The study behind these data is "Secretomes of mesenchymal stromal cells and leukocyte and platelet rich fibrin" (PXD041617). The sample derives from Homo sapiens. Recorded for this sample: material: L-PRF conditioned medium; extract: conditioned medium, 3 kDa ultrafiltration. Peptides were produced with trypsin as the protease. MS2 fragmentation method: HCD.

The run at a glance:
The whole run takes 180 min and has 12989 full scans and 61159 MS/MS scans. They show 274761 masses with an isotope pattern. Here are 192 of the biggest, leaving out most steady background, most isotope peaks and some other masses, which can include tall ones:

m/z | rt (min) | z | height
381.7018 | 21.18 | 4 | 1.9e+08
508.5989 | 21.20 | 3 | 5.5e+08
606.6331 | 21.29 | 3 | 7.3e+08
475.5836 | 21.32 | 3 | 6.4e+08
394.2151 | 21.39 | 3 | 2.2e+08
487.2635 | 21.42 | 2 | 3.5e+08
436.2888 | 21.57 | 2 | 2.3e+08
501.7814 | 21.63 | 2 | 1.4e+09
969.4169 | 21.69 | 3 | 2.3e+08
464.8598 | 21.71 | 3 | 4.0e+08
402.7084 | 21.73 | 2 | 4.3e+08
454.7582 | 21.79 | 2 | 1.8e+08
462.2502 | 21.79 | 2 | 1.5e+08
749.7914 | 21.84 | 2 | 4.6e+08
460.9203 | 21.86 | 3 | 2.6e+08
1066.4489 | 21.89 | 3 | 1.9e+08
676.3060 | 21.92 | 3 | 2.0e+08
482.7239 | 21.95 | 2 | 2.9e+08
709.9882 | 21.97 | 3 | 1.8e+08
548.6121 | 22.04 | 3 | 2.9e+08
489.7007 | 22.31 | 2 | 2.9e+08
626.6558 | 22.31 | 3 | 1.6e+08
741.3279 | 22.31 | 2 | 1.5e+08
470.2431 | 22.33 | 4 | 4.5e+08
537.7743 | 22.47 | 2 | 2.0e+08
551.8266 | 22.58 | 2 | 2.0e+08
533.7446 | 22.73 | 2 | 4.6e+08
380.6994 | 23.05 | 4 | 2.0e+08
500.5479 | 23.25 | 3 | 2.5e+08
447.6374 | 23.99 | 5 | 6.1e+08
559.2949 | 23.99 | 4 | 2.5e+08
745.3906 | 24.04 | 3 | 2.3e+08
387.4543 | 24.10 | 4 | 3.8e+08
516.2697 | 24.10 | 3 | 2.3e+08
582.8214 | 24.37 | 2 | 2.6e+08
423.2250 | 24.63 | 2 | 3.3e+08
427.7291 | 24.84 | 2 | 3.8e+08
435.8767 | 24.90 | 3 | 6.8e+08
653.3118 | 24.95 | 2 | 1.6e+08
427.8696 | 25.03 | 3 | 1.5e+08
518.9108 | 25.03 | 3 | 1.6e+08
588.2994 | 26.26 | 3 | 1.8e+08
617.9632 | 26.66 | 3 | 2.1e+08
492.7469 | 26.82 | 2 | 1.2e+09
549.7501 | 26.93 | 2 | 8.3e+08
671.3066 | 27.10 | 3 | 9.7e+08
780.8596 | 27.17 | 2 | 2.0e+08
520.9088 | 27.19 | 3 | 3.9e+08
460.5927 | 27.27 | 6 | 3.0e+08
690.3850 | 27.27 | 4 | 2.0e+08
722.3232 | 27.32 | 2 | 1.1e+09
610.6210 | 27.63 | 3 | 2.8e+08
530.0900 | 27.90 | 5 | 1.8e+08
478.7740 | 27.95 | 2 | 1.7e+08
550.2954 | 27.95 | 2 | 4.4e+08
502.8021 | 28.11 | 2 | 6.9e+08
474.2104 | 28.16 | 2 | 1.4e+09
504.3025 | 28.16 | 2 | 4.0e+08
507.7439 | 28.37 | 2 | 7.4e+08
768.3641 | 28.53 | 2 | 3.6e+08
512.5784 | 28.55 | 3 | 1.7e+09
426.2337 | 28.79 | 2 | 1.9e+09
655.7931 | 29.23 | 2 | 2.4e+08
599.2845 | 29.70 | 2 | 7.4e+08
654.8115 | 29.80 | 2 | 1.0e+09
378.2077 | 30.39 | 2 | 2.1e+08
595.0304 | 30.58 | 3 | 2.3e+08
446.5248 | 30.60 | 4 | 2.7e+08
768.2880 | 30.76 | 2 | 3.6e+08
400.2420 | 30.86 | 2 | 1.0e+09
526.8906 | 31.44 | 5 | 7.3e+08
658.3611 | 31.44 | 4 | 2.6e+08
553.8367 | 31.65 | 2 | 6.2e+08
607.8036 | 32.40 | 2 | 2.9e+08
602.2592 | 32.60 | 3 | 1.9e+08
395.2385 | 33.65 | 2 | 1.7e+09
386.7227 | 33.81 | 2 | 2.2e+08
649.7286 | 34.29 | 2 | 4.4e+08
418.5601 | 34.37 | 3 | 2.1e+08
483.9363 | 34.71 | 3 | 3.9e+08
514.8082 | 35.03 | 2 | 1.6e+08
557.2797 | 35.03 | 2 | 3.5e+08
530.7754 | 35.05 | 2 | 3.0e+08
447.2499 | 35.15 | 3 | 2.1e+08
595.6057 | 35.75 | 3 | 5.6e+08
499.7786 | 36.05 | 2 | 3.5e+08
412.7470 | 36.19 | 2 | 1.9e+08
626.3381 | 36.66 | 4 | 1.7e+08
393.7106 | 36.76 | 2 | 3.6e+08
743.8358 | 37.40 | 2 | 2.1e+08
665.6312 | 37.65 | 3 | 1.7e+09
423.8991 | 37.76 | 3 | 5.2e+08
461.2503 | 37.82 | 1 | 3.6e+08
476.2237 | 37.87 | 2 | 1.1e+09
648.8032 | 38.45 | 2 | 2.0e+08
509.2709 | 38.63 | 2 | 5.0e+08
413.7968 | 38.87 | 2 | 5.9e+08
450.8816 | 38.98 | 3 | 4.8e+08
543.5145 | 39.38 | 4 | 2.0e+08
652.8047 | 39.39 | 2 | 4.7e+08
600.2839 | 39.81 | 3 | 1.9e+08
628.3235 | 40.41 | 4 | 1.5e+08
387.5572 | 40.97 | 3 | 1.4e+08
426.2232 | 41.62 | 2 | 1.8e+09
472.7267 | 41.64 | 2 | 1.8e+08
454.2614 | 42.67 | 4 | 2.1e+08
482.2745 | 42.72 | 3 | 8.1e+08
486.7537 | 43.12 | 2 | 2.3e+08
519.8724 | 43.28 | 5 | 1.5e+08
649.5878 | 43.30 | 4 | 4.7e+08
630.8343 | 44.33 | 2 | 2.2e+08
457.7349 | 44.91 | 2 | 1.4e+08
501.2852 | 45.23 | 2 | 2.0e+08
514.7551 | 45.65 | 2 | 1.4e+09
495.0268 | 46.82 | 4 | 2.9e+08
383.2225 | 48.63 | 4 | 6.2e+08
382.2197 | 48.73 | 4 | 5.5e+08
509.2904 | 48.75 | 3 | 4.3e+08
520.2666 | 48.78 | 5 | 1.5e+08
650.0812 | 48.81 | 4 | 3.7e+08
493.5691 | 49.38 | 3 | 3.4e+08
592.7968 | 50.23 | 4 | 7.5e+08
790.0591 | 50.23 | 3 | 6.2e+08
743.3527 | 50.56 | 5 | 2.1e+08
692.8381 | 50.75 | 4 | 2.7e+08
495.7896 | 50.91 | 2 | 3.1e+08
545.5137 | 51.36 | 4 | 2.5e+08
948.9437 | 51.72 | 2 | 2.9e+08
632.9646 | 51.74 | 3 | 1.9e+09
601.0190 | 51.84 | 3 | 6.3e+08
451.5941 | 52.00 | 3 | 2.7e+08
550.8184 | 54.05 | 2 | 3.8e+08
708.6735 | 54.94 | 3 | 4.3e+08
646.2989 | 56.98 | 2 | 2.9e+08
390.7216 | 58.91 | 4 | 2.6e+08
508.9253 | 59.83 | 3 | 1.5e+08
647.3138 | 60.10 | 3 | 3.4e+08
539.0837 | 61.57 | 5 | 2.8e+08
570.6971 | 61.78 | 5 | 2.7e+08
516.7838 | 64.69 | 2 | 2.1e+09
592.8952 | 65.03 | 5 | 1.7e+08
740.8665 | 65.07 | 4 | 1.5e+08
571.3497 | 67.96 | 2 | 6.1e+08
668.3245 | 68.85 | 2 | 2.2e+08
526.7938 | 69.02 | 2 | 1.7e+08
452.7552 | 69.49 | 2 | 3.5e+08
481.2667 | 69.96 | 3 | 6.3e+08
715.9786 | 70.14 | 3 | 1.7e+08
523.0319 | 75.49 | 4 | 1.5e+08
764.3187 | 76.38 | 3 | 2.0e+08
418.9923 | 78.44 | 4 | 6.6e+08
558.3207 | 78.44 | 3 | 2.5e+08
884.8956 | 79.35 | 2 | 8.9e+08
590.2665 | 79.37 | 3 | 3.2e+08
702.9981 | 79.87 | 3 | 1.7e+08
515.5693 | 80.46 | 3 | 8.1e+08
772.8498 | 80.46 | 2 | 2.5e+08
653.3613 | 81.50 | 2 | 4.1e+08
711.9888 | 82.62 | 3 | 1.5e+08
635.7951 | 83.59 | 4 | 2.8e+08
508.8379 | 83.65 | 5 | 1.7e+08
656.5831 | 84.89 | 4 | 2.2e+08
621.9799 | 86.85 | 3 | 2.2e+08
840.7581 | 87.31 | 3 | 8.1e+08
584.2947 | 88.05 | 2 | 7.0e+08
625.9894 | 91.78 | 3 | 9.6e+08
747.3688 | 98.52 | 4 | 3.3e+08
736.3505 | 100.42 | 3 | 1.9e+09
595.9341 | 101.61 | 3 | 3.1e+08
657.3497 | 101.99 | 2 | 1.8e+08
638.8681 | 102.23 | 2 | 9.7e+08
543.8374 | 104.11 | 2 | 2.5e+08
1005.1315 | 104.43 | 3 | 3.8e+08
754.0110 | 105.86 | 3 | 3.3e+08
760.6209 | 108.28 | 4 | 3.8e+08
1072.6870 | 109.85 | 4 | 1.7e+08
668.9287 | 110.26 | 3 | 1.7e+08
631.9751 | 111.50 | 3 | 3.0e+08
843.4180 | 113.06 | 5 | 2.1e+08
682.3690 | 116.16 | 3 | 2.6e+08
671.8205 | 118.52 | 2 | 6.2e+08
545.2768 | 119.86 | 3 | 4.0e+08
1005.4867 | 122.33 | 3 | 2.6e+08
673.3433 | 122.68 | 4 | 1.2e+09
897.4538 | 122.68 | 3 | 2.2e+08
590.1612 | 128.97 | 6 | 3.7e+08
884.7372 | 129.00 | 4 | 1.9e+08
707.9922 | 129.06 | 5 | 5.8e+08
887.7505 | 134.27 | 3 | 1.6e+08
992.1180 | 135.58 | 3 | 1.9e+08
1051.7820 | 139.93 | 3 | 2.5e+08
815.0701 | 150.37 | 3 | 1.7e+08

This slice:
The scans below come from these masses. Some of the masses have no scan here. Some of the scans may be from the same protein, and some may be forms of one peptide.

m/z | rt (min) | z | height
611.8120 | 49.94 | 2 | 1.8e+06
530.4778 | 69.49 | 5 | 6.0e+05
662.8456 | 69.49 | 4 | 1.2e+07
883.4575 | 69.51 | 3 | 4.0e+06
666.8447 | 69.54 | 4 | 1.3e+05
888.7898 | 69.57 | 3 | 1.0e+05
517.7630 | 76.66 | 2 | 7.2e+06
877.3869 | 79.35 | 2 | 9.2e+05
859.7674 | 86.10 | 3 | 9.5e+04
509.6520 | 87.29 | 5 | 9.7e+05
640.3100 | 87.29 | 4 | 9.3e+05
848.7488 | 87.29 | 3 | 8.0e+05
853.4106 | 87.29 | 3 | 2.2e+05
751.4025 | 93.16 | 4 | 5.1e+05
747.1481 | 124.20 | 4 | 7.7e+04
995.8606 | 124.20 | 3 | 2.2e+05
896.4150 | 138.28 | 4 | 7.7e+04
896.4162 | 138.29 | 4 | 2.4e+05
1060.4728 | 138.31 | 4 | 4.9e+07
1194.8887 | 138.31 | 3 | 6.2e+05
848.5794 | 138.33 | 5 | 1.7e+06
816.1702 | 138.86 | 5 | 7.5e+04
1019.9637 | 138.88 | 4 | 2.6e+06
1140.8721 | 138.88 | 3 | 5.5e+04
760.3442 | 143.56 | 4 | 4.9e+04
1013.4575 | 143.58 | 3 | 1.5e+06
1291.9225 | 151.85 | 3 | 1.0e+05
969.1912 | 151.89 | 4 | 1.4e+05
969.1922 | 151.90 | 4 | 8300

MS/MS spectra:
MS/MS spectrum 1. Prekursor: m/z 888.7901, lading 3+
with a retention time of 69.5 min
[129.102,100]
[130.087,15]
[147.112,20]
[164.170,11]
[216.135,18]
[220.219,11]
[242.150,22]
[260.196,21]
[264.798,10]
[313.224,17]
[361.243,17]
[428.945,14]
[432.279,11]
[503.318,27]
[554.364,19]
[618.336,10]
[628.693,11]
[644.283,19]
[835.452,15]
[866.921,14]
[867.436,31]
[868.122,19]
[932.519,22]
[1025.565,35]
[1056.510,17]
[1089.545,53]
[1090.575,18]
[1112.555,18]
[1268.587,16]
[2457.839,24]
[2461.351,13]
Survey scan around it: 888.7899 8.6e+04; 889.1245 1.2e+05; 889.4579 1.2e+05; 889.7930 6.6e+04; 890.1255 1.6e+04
Fragment matches: 147.112 (y(1) +K); 260.196 (y(2) +L); 361.243 (y(3) +T); 432.279 (y(4) +A); 503.318 (y(5) +A); 618.336 (y(6) +D); 1089.545 (y(10)); 866.921 (y(16)++); 1112.555 (y(20)++); 313.224 (b(3) +KAI); 554.364 (b(5) +QL); 932.519 (b(8) +TYN); 129.102 (y(1)-H2O); 130.087 (y(1)-NH3); 1025.565 (y(10)-CH4SO); 644.283 (internal-PDESSK)
Peptide: KAIQLTYNPDESSKPNM(ox)IDAATLK
Probability: 85%
Alternatives: KAIQLTYNPDESSKP(ox)NMIDAATLK, probability 5%
The peaks do not settle the modification site.

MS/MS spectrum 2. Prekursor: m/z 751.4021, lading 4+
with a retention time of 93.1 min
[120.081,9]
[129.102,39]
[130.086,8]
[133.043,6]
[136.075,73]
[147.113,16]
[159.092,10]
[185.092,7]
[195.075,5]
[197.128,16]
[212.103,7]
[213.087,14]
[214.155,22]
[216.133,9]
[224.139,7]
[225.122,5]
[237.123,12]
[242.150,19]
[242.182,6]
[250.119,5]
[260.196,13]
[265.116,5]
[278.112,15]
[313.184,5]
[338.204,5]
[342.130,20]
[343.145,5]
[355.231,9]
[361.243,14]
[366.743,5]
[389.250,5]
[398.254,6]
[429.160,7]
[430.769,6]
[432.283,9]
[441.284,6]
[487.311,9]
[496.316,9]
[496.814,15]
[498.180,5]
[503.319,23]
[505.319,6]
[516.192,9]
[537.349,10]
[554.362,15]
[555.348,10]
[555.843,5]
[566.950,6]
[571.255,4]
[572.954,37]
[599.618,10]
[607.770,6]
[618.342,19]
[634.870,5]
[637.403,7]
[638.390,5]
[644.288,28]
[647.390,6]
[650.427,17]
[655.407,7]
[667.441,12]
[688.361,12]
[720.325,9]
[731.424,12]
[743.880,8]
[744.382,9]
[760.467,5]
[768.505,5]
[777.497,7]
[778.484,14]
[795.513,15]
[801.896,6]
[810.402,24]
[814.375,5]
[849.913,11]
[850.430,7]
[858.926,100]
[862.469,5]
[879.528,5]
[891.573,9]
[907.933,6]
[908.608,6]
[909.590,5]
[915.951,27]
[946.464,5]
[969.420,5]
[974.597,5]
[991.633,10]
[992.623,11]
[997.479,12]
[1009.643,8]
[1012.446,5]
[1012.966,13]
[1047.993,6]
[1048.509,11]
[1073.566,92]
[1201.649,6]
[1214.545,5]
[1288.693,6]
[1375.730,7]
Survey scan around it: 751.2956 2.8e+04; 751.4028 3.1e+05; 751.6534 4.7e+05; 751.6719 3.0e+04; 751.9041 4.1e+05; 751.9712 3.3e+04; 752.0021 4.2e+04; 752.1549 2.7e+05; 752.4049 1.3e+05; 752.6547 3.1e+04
Against scan 1, the neutral mass is about 338.23 Da heavier. Recurring here: scan 1's y(1), y(2), y(3), y(4), y(5) and y(6).
Fragment matches: 147.113 (y(1) +K); 260.196 (y(2) +L); 361.243 (y(3) +T); 432.283 (y(4) +A); 503.319 (y(5) +A); 618.342 (y(6) +D); 731.424 (y(7) +I); 862.469 (y(8) +M); 1073.566 (y(10) +PN); 1201.649 (y(11) +K); 1288.693 (y(12) +S); 1375.730 (y(13) +S); 688.361 (y(13)++); 810.402 (y(15)++ +DE); 858.926 (y(16)++ +P); 572.954 (y(16)+++); 915.951 (y(17)++ +N); 997.479 (y(18)++ +Y); 1047.993 (y(19)++ +T); 242.150 (b(2) +QL); 355.231 (b(3) +I); 554.362 (b(5) +KA); 667.441 (b(6) +I); 795.513 (b(7) +Q); 398.254 (b(7)++); 908.608 (b(8) +L); 1009.643 (b(9) +T); 505.319 (b(9)++); 129.102 (y(1)-H2O); 130.086 (y(1)-NH3); 743.880 (y(14)-H2O++); 744.382 (y(14)-NH3++); 801.896 (y(15)-NH3++); 849.913 (y(16)-H2O++); 850.430 (y(16)-NH3++); 224.139 (b(2)-H2O); 225.122 (b(2)-NH3); 338.204 (b(3)-NH3); 537.349 (b(5)-NH3); 650.427 (b(6)-NH3); 777.497 (b(7)-H2O); 778.484 (b(7)-NH3); 389.250 (b(7)-H2O++); 891.573 (b(8)-NH3); 991.633 (b(9)-H2O); 992.623 (b(9)-NH3); 496.316 (b(9)-H2O++); 496.814 (b(9)-NH3++); 634.870 (b(11)-H2O++); 214.155 (a(2)); 185.092 (internal-PD-CO); 212.103 (internal-NP); 213.087 (internal-PD); 216.133 (internal-SK); 237.123 (internal-TY-CO); 250.119 (internal-YN-CO); 265.116 (internal-TY); 278.112 (internal-YN); 313.184 (internal-AIQ); 342.130 (internal-PDE); 343.145 (internal-PNM); 429.160 (internal-PDES); 441.284 (internal-KAIQ); 516.192 (internal-PDESS); 571.255 (internal-PNMID); 644.288 (internal-PDESSK); 136.075 (immonium Y)
Peptide: QLIKAIQLTYNPDESSKPNMIDAATLK
Probability: 99%

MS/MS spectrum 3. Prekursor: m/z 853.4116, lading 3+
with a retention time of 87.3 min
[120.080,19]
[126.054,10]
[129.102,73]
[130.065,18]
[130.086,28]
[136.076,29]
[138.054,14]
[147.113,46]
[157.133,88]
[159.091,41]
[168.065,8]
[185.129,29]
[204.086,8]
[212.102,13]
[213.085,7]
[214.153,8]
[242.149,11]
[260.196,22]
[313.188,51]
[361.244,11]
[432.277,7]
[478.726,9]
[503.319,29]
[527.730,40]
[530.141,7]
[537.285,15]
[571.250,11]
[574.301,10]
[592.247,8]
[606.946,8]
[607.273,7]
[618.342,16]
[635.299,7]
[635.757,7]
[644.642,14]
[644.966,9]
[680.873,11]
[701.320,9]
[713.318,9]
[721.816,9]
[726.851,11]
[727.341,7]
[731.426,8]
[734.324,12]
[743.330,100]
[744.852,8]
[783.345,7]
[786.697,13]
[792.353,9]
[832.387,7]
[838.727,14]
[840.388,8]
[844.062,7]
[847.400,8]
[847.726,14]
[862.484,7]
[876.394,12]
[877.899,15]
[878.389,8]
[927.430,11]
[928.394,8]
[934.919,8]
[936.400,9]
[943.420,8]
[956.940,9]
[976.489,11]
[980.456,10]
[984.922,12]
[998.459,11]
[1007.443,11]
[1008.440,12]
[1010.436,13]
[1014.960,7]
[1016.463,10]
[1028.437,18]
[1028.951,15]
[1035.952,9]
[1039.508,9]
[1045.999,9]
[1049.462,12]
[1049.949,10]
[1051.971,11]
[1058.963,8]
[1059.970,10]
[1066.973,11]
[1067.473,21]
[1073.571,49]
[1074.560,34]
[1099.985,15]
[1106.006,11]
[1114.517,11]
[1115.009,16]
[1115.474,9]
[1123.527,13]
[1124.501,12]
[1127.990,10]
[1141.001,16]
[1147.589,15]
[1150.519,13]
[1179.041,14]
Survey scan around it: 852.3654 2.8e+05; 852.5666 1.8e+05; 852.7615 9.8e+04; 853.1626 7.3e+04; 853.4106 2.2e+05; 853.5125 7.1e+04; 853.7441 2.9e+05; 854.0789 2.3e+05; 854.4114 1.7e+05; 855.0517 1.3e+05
Relative to scan 2, this peptide measures about 444.37 Da lighter. Recurring here: that scan's y(2), y(3), y(4), y(5), y(6), y(7), y(8) and y(10).
Fragment matches: 147.113 (y(1) +K); 260.196 (y(2) +L); 361.244 (y(3) +T); 432.277 (y(4) +A); 503.319 (y(5) +A); 618.342 (y(6) +D); 731.426 (y(7) +I); 862.484 (y(8) +M); 1073.571 (y(10) +PN); 537.285 (y(10)++); 877.899 (y(16)++); 934.919 (y(17)++ +N); 1016.463 (y(18)++ +Y); 1066.973 (y(19)++ +T); 1123.527 (y(20)++ +L); 185.129 (b(2) +AI); 313.188 (b(3) +Q); 743.330 (b(13)++); 1028.437 (b(18)++); 129.102 (y(1)-H2O); 130.086 (y(1)-NH3); 1007.443 (y(18)-H2O++); 1114.517 (y(20)-H2O++); 1115.009 (y(20)-NH3++); 1179.041 (y(21)-NH3++); 734.324 (b(13)-H2O++); 783.345 (b(14)-NH3++); 1141.001 (b(21)-H2O++); 157.133 (a(2)); 847.400 (parent-H2O+++); 847.726 (parent-NH3+++); 212.102 (internal-NP); 214.153 (internal-IQ-CO); 242.149 (internal-IQ); 571.250 (internal-PNMID); 136.076 (immonium Y); 1067.473 (y(19)++ M+1)
Peptide: AIQLTYNPDESSKPNMIDAATLK + a calcium ion in place of two protons (+37.947 Da) (site open)
Probability: 90%

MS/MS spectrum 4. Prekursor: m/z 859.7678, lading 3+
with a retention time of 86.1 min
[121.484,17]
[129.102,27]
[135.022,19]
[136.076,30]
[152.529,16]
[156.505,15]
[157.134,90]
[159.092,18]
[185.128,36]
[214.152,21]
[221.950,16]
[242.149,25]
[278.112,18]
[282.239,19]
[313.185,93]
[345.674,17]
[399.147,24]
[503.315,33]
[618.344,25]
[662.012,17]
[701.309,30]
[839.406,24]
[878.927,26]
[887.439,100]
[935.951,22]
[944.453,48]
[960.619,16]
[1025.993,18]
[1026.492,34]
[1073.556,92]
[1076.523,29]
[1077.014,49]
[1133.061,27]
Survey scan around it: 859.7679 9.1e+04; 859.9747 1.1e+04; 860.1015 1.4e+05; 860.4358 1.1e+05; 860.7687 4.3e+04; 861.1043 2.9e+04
Fragment matches: 503.315 (y(5)); 618.344 (y(6) +D); 1073.556 (y(10)); 887.439 (y(16)++); 944.453 (y(17)++ +N); 1025.993 (y(18)++ +Y); 1076.523 (y(19)++ +T); 1133.061 (y(20)++ +L); 185.128 (b(2) +AI); 313.185 (b(3) +Q); 129.102 (y(1)-H2O); 878.927 (y(16)-NH3++); 935.951 (y(17)-NH3++); 157.134 (a(2)); 242.149 (internal-IQ); 278.112 (internal-YN); 701.309 (internal-PDE(cam)SSK); 136.076 (immonium Y); 1026.492 (y(18)++ M+1)
Peptide: AIQLTYNPDE(cam)SSKPNMIDAATLK
Probability: 20%
Alternatives: AIQLTYNPDESSK(cam)PNMIDAATLK, probability 10%; AIQLTYNPD(cam)ESSKPNMIDAATLK, probability 5%
The peaks do not settle the modification site.

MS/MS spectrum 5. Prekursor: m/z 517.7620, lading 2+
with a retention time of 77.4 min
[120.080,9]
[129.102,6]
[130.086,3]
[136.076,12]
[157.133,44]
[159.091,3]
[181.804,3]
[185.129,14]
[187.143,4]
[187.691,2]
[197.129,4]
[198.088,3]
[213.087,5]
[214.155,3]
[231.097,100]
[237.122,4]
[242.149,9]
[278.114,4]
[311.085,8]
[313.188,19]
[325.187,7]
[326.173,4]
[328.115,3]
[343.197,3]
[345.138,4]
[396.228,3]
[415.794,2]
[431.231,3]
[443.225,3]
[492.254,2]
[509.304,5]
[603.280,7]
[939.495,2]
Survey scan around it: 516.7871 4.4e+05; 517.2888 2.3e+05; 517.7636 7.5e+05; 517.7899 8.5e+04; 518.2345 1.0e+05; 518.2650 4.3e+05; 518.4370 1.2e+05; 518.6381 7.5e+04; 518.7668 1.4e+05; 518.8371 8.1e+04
Fragment matches: 231.097 (y(2) +PD); 345.138 (y(3) +N); 185.129 (b(2) +AI); 313.188 (b(3) +Q); 213.087 (y(2)-H2O); 328.115 (y(3)-NH3); 509.304 (b(5)-H2O); 157.133 (a(2)); 214.155 (internal-IQ-CO); 242.149 (internal-IQ); 278.114 (internal-YN); 325.187 (internal-QLT-H2O); 343.197 (internal-QLT); 136.076 (immonium Y)
Peptide: AIQLTYNPD
Probability: 95%

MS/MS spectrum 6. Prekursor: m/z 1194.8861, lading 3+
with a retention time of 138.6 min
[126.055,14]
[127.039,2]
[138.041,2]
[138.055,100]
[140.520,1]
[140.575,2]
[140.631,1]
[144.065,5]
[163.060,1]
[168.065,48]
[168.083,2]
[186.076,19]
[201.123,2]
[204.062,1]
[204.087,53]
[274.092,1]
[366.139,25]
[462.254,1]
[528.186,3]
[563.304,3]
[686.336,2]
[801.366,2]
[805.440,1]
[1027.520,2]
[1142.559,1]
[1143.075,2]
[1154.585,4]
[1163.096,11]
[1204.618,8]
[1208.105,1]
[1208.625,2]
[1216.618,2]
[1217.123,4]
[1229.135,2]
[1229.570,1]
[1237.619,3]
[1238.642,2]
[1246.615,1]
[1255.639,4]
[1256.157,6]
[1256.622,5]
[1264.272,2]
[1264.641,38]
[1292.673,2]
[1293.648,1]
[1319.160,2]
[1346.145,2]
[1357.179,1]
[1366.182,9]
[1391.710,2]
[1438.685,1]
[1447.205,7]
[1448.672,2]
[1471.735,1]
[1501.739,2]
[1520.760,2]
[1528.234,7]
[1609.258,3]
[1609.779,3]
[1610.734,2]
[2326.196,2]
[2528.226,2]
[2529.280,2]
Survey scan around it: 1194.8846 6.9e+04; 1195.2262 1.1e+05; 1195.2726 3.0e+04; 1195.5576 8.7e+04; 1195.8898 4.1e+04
Fragment matches: 462.254 (y(4)); 563.304 (y(5) +T); 805.440 (y(7) +NK); 686.336 (b(6)); 801.366 (b(7) +D); 1027.520 (b(9) +IL); 1292.673 (b(11) +HQ); 1391.710 (b(12) +V); 1520.760 (b(13) +E); 201.123 (a(2)); 138.055 (oxonium HexNAc fragment); 144.065 (oxonium HexNAc fragment); 168.065 (oxonium HexNAc-2H2O); 186.076 (oxonium HexNAc-H2O); 204.087 (oxonium HexNAc); 366.139 (oxonium HexHexNAc); 528.186 (oxonium Hex2HexNAc); 1163.096 (Y0++); 1264.641 (Y1++); 1366.182 (Y2++); 1447.205 (Y3++); 1528.234 (Y4++); 1609.258 (Y5++); 2528.226 (Y1)
Peptide: DLQSLEDILHQVEN(HexNAc3Hex4)KTSEVK
Probability: 90%

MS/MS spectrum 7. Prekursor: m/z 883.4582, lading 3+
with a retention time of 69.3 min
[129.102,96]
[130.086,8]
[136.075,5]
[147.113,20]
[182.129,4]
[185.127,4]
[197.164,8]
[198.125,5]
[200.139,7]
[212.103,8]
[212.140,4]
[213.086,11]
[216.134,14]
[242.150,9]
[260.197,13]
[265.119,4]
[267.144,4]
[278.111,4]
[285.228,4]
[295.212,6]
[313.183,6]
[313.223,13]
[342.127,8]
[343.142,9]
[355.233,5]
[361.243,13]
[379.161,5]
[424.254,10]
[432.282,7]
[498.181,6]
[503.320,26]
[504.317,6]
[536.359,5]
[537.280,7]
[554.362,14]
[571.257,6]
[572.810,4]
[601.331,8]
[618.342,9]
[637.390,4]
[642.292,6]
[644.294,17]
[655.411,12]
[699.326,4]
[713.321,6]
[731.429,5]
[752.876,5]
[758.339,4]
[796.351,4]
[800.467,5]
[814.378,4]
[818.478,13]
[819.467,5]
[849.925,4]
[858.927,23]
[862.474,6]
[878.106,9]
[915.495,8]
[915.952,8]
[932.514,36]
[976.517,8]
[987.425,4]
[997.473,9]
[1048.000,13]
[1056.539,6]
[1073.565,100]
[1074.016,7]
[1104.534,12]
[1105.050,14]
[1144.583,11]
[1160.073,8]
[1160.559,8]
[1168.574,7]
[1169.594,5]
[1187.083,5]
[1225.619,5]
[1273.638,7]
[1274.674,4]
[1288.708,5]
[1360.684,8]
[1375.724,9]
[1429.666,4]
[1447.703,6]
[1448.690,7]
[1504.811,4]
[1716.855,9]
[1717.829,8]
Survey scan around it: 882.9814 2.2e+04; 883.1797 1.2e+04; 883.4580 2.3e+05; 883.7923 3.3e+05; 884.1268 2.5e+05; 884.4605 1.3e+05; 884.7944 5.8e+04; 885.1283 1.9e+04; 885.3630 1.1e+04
Against scan 1, the neutral mass is about 16.00 Da lighter. Recurring here: that scan's b(5), b(8), y(1), y(2), y(3), y(4), y(5) and y(6). Shifted by that mass, divided by the ion's charge: scan 1's y(10) to 1073.565, y(16)++ to 858.927, y(20)++ to 1104.534.
Fragment matches: 147.113 (y(1) +K); 260.197 (y(2) +L); 361.243 (y(3) +T); 432.282 (y(4) +A); 503.320 (y(5) +A); 618.342 (y(6) +D); 731.429 (y(7) +I); 862.474 (y(8) +M); 976.517 (y(9) +N); 1073.565 (y(10) +P); 537.280 (y(10)++); 601.331 (y(11)++ +K); 1288.708 (y(12) +S); 1375.724 (y(13) +S); 752.876 (y(14)++ +E); 1716.855 (y(16) +PD); 858.927 (y(16)++); 915.952 (y(17)++ +N); 997.473 (y(18)++ +Y); 1048.000 (y(19)++ +T); 1104.534 (y(20)++ +L); 1168.574 (y(21)++ +Q); 200.139 (b(2) +KA); 313.223 (b(3) +I); 554.362 (b(5) +QL); 655.411 (b(6) +T); 818.478 (b(7) +Y); 932.514 (b(8) +N); 1144.583 (b(10) +PD); 572.810 (b(10)++); 1273.638 (b(11) +E); 1360.684 (b(12) +S); 1447.703 (b(13) +S); 129.102 (y(1)-H2O); 130.086 (y(1)-NH3); 1056.539 (y(10)-NH3); 849.925 (y(16)-H2O++); 1160.073 (y(21)-NH3++); 182.129 (b(2)-H2O); 295.212 (b(3)-H2O); 424.254 (b(4)-NH3); 212.140 (b(4)-H2O++); 536.359 (b(5)-H2O); 800.467 (b(7)-H2O); 915.495 (b(8)-NH3); 285.228 (a(3)); 185.127 (internal-AI); 198.125 (internal-SK-H2O); 212.103 (internal-NP); 213.086 (internal-PD); 216.134 (internal-SK); 242.150 (internal-IQ); 265.119 (internal-TY); 278.111 (internal-YN); 342.127 (internal-PDE); 343.142 (internal-PNM); 355.233 (internal-IQL); 379.161 (internal-TYN); 571.257 (internal-PNMID); 642.292 (internal-PNMIDA); 136.075 (immonium Y)
Peptide: KAIQLTYNPDESSKPNMIDAATLK
Probability: 99%

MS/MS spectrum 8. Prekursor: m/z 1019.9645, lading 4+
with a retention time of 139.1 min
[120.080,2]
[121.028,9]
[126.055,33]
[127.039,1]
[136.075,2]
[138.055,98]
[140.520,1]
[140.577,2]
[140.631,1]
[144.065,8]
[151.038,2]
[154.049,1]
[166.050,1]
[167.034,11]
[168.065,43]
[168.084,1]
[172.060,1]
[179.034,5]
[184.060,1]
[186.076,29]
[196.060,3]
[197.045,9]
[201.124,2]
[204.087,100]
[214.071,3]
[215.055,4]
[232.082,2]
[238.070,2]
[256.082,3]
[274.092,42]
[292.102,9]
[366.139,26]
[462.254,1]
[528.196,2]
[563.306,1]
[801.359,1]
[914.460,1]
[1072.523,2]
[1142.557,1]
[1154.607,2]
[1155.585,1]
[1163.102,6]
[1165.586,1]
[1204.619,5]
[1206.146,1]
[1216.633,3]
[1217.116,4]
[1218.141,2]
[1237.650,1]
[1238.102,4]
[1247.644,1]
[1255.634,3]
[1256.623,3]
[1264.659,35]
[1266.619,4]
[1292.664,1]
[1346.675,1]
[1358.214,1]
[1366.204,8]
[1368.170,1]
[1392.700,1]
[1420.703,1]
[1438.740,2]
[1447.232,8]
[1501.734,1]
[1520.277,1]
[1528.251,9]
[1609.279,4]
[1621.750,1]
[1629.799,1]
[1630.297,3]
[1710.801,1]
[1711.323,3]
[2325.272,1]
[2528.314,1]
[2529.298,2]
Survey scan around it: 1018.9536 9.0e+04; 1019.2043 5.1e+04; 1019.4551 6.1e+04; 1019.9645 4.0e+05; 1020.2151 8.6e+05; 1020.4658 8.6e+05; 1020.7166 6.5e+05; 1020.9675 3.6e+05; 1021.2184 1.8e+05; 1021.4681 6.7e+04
Fragment matches: 462.254 (y(4)); 563.306 (y(5) +T); 801.359 (b(7)); 914.460 (b(8) +I); 1292.664 (b(11) +LHQ); 201.124 (a(2)); 138.055 (oxonium HexNAc fragment); 144.065 (oxonium HexNAc fragment); 168.065 (oxonium HexNAc-2H2O); 186.076 (oxonium HexNAc-H2O); 204.087 (oxonium HexNAc); 274.092 (oxonium NeuAc-H2O); 292.102 (oxonium NeuAc); 366.139 (oxonium HexHexNAc); 528.196 (oxonium Hex2HexNAc); 1163.102 (Y0++); 1264.659 (Y1++); 1366.204 (Y2++); 1447.232 (Y3++); 1528.251 (Y4++); 1609.279 (Y5++); 2528.314 (Y1); 2529.298 (Y1 M+1)
Peptide: DLQSLEDILHQVEN(HexNAc4Hex4NeuAc1)KTSEVK
Probability: 90%

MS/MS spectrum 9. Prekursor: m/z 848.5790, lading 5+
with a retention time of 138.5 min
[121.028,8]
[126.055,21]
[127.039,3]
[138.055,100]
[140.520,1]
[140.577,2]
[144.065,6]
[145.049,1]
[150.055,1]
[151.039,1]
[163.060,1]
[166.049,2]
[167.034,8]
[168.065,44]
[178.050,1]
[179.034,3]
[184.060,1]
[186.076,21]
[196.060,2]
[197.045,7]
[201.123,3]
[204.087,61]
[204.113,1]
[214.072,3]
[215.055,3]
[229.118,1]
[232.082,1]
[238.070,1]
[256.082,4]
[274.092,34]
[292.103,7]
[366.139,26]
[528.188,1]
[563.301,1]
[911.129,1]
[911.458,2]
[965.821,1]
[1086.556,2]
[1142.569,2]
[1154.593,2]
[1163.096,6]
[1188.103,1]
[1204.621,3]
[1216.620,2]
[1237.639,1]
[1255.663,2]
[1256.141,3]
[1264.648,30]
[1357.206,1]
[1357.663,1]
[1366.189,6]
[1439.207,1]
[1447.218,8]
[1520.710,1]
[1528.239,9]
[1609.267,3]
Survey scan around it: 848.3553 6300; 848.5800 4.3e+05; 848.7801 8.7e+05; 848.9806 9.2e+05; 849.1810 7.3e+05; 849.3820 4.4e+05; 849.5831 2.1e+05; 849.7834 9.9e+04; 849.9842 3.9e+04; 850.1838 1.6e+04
Fragment matches: no ion series assigned
Peptide: unassigned

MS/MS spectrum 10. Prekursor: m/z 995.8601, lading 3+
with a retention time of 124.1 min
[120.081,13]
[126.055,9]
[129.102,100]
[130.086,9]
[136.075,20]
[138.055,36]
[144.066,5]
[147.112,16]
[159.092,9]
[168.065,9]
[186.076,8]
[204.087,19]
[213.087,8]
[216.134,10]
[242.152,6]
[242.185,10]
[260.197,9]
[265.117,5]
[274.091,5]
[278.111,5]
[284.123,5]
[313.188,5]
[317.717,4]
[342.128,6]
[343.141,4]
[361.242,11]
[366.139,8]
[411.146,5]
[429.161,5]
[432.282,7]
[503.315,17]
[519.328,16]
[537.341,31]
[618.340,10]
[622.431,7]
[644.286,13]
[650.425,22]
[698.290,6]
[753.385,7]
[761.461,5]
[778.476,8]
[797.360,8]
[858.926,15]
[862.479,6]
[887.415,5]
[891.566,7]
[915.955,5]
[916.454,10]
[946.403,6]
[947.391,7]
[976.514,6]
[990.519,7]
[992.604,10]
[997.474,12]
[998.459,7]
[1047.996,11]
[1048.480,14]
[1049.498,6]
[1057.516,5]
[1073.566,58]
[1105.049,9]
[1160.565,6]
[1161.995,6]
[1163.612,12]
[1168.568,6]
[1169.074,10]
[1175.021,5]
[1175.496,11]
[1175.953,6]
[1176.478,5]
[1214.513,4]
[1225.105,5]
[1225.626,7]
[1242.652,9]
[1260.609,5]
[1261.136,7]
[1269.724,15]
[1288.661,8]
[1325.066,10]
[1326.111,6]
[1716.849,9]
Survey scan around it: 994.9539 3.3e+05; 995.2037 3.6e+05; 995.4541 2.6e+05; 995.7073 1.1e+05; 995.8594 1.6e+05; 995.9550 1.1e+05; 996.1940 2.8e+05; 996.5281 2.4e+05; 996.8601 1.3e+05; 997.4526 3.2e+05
Relative to scan 2, the neutral mass is about 17.02 Da lighter. The peaks in common include scan 2's y(5), y(6), y(8), y(10), y(16)++, y(17)++, y(18)++ and y(19)++. Moved by the same mass: that scan's b(5) to 537.341, b(6) to 650.425, b(7) to 778.476, b(9) to 992.604.
Fragment matches: 147.112 (y(1) +K); 260.197 (y(2) +L); 361.242 (y(3) +T); 432.282 (y(4) +A); 503.315 (y(5) +A); 618.340 (y(6) +D); 862.479 (y(8) +MI); 976.514 (y(9) +N); 1073.566 (y(10) +P); 1716.849 (y(16)); 858.926 (y(16)++); 915.955 (y(17)++ +N); 997.474 (y(18)++ +Y); 1047.996 (y(19)++ +T); 1168.568 (y(21)++ +QL); 1225.105 (y(22)++ +I); 537.341 (b(5)); 650.425 (b(6) +I); 778.476 (b(7) +Q); 891.566 (b(8) +L); 992.604 (b(9) +T); 1269.724 (b(11) +YN); 129.102 (y(1)-H2O); 130.086 (y(1)-NH3); 242.185 (y(2)-H2O); 519.328 (b(5)-H2O); 761.461 (b(7)-NH3); 622.431 (a(6)); 313.188 (internal-AIQ); 342.128 (internal-PDE); 343.141 (internal-PNM); 429.161 (internal-PDES); 644.286 (internal-PDESSK); 136.075 (immonium Y); 916.454 (y(17)++ M+1); 1169.074 (y(21)++ M+1)
Peptide: (pyro)-QLIKAIQLTYNPDESSKPNMIDAATLK
Probability: 99%

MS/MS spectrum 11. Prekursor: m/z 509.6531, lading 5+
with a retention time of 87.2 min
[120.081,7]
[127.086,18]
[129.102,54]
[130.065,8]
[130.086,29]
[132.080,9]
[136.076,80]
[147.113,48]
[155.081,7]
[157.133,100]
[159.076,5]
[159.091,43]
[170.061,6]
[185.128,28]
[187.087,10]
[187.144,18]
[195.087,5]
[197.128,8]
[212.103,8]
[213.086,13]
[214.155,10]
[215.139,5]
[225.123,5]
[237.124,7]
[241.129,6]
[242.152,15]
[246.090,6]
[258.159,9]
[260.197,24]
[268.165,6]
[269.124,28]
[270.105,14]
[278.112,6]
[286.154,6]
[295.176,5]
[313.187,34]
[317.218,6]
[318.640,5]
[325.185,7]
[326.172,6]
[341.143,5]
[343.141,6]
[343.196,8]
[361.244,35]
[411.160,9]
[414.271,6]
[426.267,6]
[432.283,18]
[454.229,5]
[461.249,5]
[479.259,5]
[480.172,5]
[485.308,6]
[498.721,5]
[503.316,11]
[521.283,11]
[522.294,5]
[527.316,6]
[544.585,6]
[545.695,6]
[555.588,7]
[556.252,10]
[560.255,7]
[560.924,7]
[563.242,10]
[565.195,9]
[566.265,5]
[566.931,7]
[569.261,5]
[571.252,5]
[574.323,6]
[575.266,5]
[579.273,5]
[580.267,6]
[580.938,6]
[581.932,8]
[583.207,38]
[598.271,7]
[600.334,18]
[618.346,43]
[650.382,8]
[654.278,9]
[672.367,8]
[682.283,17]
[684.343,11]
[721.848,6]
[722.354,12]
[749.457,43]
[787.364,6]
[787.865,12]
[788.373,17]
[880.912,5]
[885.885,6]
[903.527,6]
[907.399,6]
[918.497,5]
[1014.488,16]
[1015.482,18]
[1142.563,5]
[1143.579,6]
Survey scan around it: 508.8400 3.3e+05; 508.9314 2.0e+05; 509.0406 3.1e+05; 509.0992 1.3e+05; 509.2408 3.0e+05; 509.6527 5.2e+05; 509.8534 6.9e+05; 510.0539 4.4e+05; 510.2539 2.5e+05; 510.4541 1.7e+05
Compared with scan 3, this peptide measures about 13.98 Da lighter. Recurring here: that scan's b(2), b(3), y(1), y(2), y(3), y(4), y(5) and y(6).
Fragment matches: 147.113 (y(1) +K); 260.197 (y(2) +L); 361.244 (y(3) +T); 432.283 (y(4) +A); 503.316 (y(5) +A); 618.346 (y(6) +D); 580.938 (y(16)+++); 787.364 (y(21)+++); 185.128 (b(2) +AI); 313.187 (b(3) +Q); 426.267 (b(4) +L); 527.316 (b(5) +T); 907.399 (b(16)++); 129.102 (y(1)-H2O); 130.086 (y(1)-NH3); 414.271 (y(4)-H2O); 485.308 (y(5)-H2O); 600.334 (y(6)-H2O); 295.176 (b(3)-H2O); 672.367 (b(6)-H2O); 157.133 (a(2)); 325.185 (internal-QLT-H2O); 343.141 (internal-PNM); 343.196 (internal-QLT); 571.252 (internal-PNMID); 136.076 (immonium Y)
Peptide: AIQLTYNPDESSKPNMIDAATLK plus an aluminium ion in place of three protons (+23.958 Da), site not determined
Probability: 90%

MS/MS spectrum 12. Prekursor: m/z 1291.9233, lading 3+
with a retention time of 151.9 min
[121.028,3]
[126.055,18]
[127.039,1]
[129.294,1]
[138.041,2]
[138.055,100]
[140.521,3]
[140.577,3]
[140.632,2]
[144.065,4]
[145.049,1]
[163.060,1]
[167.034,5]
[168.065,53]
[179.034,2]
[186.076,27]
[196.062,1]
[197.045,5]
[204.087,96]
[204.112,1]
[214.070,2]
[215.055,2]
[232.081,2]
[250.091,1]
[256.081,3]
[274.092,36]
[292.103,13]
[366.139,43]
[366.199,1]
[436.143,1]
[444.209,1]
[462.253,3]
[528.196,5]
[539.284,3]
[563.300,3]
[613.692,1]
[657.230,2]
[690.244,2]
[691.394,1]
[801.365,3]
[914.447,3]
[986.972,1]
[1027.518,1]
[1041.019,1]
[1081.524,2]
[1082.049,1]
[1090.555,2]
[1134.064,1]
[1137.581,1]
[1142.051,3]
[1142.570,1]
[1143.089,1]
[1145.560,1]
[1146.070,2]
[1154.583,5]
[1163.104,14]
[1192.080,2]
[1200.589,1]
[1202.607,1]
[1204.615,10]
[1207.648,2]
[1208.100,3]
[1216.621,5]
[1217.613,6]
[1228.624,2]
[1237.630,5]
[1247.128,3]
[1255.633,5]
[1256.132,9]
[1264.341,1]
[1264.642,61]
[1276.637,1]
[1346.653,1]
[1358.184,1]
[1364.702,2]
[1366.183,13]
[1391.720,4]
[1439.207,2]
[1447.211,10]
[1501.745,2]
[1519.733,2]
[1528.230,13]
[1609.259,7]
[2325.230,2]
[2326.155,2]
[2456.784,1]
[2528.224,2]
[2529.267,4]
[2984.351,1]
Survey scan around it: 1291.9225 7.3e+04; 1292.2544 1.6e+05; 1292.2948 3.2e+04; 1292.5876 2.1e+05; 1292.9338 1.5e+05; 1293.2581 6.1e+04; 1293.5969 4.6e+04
Fragment matches: 462.253 (y(4)); 563.300 (y(5) +T); 691.394 (y(6) +K); 444.209 (b(4)); 801.365 (b(7) +LED); 914.447 (b(8) +I); 1027.518 (b(9) +L); 1391.720 (b(12) +HQV); 539.284 (b(5)-H2O); 1081.524 (b(19)-NH3++); 138.055 (oxonium HexNAc fragment); 144.065 (oxonium HexNAc fragment); 168.065 (oxonium HexNAc-2H2O); 186.076 (oxonium HexNAc-H2O); 204.087 (oxonium HexNAc); 274.092 (oxonium NeuAc-H2O); 292.103 (oxonium NeuAc); 366.139 (oxonium HexHexNAc); 528.196 (oxonium Hex2HexNAc); 657.230 (oxonium HexHexNAcNeuAc); 1163.104 (Y0++); 1264.642 (Y1++); 1366.183 (Y2++); 1447.211 (Y3++); 1528.230 (Y4++); 1609.259 (Y5++); 2325.230 (Y0); 2528.224 (Y1)
Peptide: DLQSLEDILHQVEN(HexNAc3Hex4NeuAc1)KTSEVK
Probability: 90%

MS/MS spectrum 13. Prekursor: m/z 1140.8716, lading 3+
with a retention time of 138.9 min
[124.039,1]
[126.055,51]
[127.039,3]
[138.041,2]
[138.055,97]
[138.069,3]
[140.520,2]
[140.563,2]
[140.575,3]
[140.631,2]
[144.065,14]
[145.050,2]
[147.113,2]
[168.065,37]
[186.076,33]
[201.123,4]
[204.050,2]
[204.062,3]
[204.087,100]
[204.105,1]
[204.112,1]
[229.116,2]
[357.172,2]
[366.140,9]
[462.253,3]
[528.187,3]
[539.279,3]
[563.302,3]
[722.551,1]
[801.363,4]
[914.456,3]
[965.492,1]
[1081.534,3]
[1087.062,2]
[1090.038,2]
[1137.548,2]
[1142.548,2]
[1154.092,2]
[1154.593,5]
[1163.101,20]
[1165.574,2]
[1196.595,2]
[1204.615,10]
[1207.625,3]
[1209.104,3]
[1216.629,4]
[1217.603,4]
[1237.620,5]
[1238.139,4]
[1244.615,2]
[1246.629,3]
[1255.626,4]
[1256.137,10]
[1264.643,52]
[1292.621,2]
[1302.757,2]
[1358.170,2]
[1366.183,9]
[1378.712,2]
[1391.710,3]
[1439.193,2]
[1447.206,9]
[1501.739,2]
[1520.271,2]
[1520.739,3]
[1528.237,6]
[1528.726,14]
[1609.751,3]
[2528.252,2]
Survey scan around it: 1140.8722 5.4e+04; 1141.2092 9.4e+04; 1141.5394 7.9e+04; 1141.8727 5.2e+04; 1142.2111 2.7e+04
Fragment matches: 147.113 (y(1) +K); 462.253 (y(4) +SEV); 563.302 (y(5) +T); 229.116 (b(2) +DL); 357.172 (b(3) +Q); 801.363 (b(7)); 914.456 (b(8) +I); 1391.710 (b(12)); 1520.739 (b(13) +E); 1090.038 (b(19)++); 539.279 (b(5)-H2O); 1081.534 (b(19)-NH3++); 201.123 (a(2)); 138.055 (oxonium HexNAc fragment); 144.065 (oxonium HexNAc fragment); 168.065 (oxonium HexNAc-2H2O); 186.076 (oxonium HexNAc-H2O); 204.087 (oxonium HexNAc); 366.140 (oxonium HexHexNAc); 528.187 (oxonium Hex2HexNAc); 1163.101 (Y0++); 1264.643 (Y1++); 1366.183 (Y2++); 1447.206 (Y3++); 1528.237 (Y4++); 2528.252 (Y1); 1528.726 (Y4++ M+1)
Peptide: DLQSLEDILHQVEN(HexNAc3Hex3)KTSEVK
Probability: 90%

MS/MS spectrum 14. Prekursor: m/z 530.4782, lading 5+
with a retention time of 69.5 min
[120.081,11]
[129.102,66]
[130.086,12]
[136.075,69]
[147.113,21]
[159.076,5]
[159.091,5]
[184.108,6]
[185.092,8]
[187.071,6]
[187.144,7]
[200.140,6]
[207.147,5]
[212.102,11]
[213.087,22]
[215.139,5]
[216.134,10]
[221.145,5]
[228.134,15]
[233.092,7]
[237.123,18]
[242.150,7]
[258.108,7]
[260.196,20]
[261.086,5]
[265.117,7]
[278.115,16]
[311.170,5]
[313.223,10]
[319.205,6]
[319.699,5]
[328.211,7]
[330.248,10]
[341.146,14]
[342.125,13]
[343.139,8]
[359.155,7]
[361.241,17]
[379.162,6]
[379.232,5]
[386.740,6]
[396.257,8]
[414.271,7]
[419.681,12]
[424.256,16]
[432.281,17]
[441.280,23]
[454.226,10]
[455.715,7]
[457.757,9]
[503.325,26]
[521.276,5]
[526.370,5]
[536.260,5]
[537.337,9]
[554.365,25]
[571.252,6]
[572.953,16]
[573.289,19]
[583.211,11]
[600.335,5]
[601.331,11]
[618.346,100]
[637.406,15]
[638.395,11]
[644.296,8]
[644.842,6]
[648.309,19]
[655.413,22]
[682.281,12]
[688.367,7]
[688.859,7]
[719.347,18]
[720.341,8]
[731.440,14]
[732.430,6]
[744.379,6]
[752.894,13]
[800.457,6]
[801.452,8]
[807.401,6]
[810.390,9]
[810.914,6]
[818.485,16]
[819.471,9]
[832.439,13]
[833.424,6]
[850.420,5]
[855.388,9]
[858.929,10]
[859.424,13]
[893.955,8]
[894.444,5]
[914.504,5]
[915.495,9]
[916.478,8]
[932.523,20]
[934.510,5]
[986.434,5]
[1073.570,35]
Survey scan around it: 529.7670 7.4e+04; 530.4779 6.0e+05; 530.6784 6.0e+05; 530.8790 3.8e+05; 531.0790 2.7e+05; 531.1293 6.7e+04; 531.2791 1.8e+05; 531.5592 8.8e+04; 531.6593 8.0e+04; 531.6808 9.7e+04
The same neutral mass as scan 7, at another charge and at about the same time. Shared peaks include that scan's y(4), y(5), y(6), y(7), y(10), y(11)++, y(14)++ and y(16)++.
Fragment matches: 147.113 (y(1) +K); 260.196 (y(2) +L); 361.241 (y(3) +T); 432.281 (y(4) +A); 503.325 (y(5) +A); 618.346 (y(6) +D); 731.440 (y(7) +I); 1073.570 (y(10) +PNM); 601.331 (y(11)++ +K); 644.842 (y(12)++ +S); 688.367 (y(13)++ +S); 752.894 (y(14)++ +E); 810.390 (y(15)++ +D); 858.929 (y(16)++ +P); 572.953 (y(16)+++); 200.140 (b(2) +KA); 313.223 (b(3) +I); 441.280 (b(4) +Q); 221.145 (b(4)++); 554.365 (b(5) +L); 655.413 (b(6) +T); 328.211 (b(6)++); 818.485 (b(7) +Y); 932.523 (b(8) +N); 893.955 (b(16)++); 129.102 (y(1)-H2O); 130.086 (y(1)-NH3); 414.271 (y(4)-H2O); 600.335 (y(6)-H2O); 744.379 (y(14)-NH3++); 850.420 (y(16)-NH3++); 424.256 (b(4)-NH3); 537.337 (b(5)-NH3); 637.406 (b(6)-H2O); 638.395 (b(6)-NH3); 319.205 (b(6)-H2O++); 319.699 (b(6)-NH3++); 800.457 (b(7)-H2O); 801.452 (b(7)-NH3); 914.504 (b(8)-H2O); 915.495 (b(8)-NH3); 457.757 (b(8)-H2O++); 526.370 (a(5)); 159.076 (internal-DA-CO); 184.108 (internal-NP-CO); 185.092 (internal-PD-CO); 187.071 (internal-DA); 187.144 (internal-LT-CO); 212.102 (internal-NP); 213.087 (internal-PD); 215.139 (internal-LT); 216.134 (internal-SK); 237.123 (internal-TY-CO); 242.150 (internal-IQ); 258.108 (internal-DAA); 265.117 (internal-TY); 278.115 (internal-YN); 359.155 (internal-DAAT); 379.162 (internal-TYN); 571.252 (internal-PNMID); 136.075 (immonium Y); 573.289 (y(16)+++ M+1); 859.424 (y(16)++ M+1)
Peptide: KAIQLTYNPDESSKPNMIDAATLK
Probability: 99%

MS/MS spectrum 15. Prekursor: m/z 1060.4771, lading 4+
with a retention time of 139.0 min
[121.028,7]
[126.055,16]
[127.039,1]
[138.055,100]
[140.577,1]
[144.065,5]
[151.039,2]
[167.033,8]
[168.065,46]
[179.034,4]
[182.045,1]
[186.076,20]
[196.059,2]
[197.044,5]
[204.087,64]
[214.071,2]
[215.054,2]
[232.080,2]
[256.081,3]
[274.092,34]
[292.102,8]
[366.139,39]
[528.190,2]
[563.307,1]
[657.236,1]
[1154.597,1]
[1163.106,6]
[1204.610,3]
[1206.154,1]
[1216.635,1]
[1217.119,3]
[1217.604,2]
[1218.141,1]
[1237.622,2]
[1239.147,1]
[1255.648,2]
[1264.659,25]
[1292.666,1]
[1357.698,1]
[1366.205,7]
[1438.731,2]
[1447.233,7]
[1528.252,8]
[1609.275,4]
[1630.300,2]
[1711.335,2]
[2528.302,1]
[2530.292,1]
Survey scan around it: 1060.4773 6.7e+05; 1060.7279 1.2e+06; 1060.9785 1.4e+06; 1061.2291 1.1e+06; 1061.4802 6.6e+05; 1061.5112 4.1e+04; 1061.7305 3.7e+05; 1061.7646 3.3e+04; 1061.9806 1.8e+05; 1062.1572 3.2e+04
Fragment matches: no ion series assigned
Peptide: unassigned

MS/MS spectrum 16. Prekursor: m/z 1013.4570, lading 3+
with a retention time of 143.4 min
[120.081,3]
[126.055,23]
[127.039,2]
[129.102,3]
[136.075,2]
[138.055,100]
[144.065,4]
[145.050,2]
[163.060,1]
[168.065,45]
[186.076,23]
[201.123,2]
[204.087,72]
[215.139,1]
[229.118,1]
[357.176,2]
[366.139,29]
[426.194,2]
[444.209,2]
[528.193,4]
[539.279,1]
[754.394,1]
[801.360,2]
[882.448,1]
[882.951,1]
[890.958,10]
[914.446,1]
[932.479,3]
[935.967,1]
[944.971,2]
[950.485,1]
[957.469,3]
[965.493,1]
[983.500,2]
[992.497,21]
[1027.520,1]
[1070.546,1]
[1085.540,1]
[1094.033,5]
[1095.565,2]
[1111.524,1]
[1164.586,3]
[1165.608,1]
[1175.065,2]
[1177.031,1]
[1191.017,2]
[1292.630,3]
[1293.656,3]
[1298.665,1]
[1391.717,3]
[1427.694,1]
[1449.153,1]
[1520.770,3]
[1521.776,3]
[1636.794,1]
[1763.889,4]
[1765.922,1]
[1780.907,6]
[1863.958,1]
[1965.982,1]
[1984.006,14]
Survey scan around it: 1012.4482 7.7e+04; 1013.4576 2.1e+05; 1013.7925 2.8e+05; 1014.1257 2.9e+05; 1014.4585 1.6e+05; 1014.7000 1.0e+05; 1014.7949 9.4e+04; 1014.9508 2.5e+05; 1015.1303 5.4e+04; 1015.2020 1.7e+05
Fragment matches: 754.394 (y(6)); 1095.565 (y(9) +DIL); 229.118 (b(2) +DL); 357.176 (b(3) +Q); 444.209 (b(4) +S); 801.360 (b(7) +LED); 914.446 (b(8) +I); 1027.520 (b(9) +L); 1164.586 (b(10) +H); 1292.630 (b(11) +Q); 1391.717 (b(12) +V); 1520.770 (b(13) +E); 129.102 (y(1)-H2O); 426.194 (b(4)-H2O); 539.279 (b(5)-H2O); 201.123 (a(2)); 138.055 (oxonium HexNAc fragment); 144.065 (oxonium HexNAc fragment); 168.065 (oxonium HexNAc-2H2O); 186.076 (oxonium HexNAc-H2O); 204.087 (oxonium HexNAc); 366.139 (oxonium HexHexNAc); 528.193 (oxonium Hex2HexNAc); 890.958 (Y0++); 992.497 (Y1++); 1094.033 (Y2++); 1175.065 (Y3++); 1780.907 (Y0); 1984.006 (Y1); 1521.776 (b(13) M+1)
Peptide: DLQSLEDILHQVEN(HexNAc3Hex4)K
Probability: 90%

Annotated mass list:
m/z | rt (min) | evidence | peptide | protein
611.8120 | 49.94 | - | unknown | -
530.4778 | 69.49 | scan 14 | KAIQLTYNPDESSKPNMIDAATLK | FGG
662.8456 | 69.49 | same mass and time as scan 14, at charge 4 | KAIQLTYNPDESSKPNMIDAATLK | FGG
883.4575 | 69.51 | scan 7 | KAIQLTYNPDESSKPNMIDAATLK | FGG
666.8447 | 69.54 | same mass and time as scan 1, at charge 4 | KAIQLTYNPDESSKPNM(ox)IDAATLK (site uncertain) | FGG
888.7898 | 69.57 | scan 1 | KAIQLTYNPDESSKPNM(ox)IDAATLK (site uncertain) | FGG
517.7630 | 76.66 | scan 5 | AIQLTYNPD | FGG
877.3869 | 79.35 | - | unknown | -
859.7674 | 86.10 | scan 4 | AIQLTYNPDE(cam)SSKPNMIDAATLK (only a guess) | FGG, if the peptide is right
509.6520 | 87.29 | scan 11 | AIQLTYNPDESSKPNMIDAATLK, carrying an aluminium ion in place of three protons (+23.958 Da) at an undetermined site | FGG
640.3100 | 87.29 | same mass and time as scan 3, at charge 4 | AIQLTYNPDESSKPNMIDAATLK + a calcium ion in place of two protons (+37.947 Da) (site open) | FGG
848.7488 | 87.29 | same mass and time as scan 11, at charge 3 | AIQLTYNPDESSKPNMIDAATLK with an aluminium ion in place of three protons (+23.958 Da); the site is not settled | FGG
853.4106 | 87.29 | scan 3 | AIQLTYNPDESSKPNMIDAATLK plus a calcium ion in place of two protons (+37.947 Da), site not determined | FGG
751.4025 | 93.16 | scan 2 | QLIKAIQLTYNPDESSKPNMIDAATLK | FGG
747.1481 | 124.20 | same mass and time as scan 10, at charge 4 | (pyro)-QLIKAIQLTYNPDESSKPNMIDAATLK | FGG
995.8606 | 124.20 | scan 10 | (pyro)-QLIKAIQLTYNPDESSKPNMIDAATLK | FGG
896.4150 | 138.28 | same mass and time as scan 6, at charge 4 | DLQSLEDILHQVEN(HexNAc3Hex4)KTSEVK | FGG
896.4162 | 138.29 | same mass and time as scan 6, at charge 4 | DLQSLEDILHQVEN(HexNAc3Hex4)KTSEVK | FGG
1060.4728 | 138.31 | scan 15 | unknown | -
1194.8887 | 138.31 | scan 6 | DLQSLEDILHQVEN(HexNAc3Hex4)KTSEVK | FGG
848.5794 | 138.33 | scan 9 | unknown | -
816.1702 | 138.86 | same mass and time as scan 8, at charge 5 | DLQSLEDILHQVEN(HexNAc4Hex4NeuAc1)KTSEVK | FGG
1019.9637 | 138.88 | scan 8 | DLQSLEDILHQVEN(HexNAc4Hex4NeuAc1)KTSEVK | FGG
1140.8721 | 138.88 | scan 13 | DLQSLEDILHQVEN(HexNAc3Hex3)KTSEVK | FGG
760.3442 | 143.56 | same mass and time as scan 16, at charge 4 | DLQSLEDILHQVEN(HexNAc3Hex4)K | FGG
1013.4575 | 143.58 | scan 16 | DLQSLEDILHQVEN(HexNAc3Hex4)K | FGG
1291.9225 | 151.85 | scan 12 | DLQSLEDILHQVEN(HexNAc3Hex4NeuAc1)KTSEVK | FGG
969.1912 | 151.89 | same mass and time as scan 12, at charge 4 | DLQSLEDILHQVEN(HexNAc3Hex4NeuAc1)KTSEVK | FGG
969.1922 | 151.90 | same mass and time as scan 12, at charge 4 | DLQSLEDILHQVEN(HexNAc3Hex4NeuAc1)KTSEVK | FGG

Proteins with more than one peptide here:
- Scans 1, 2, 3, 5, 6, 7, 8, 10, 11, 12, 13, 14 and 16: 6 peptides of Fibrinogen gamma chain (FGG, P02679). These scans cover residues 65-111 of its 453 residues. Scan 4 may belong here too.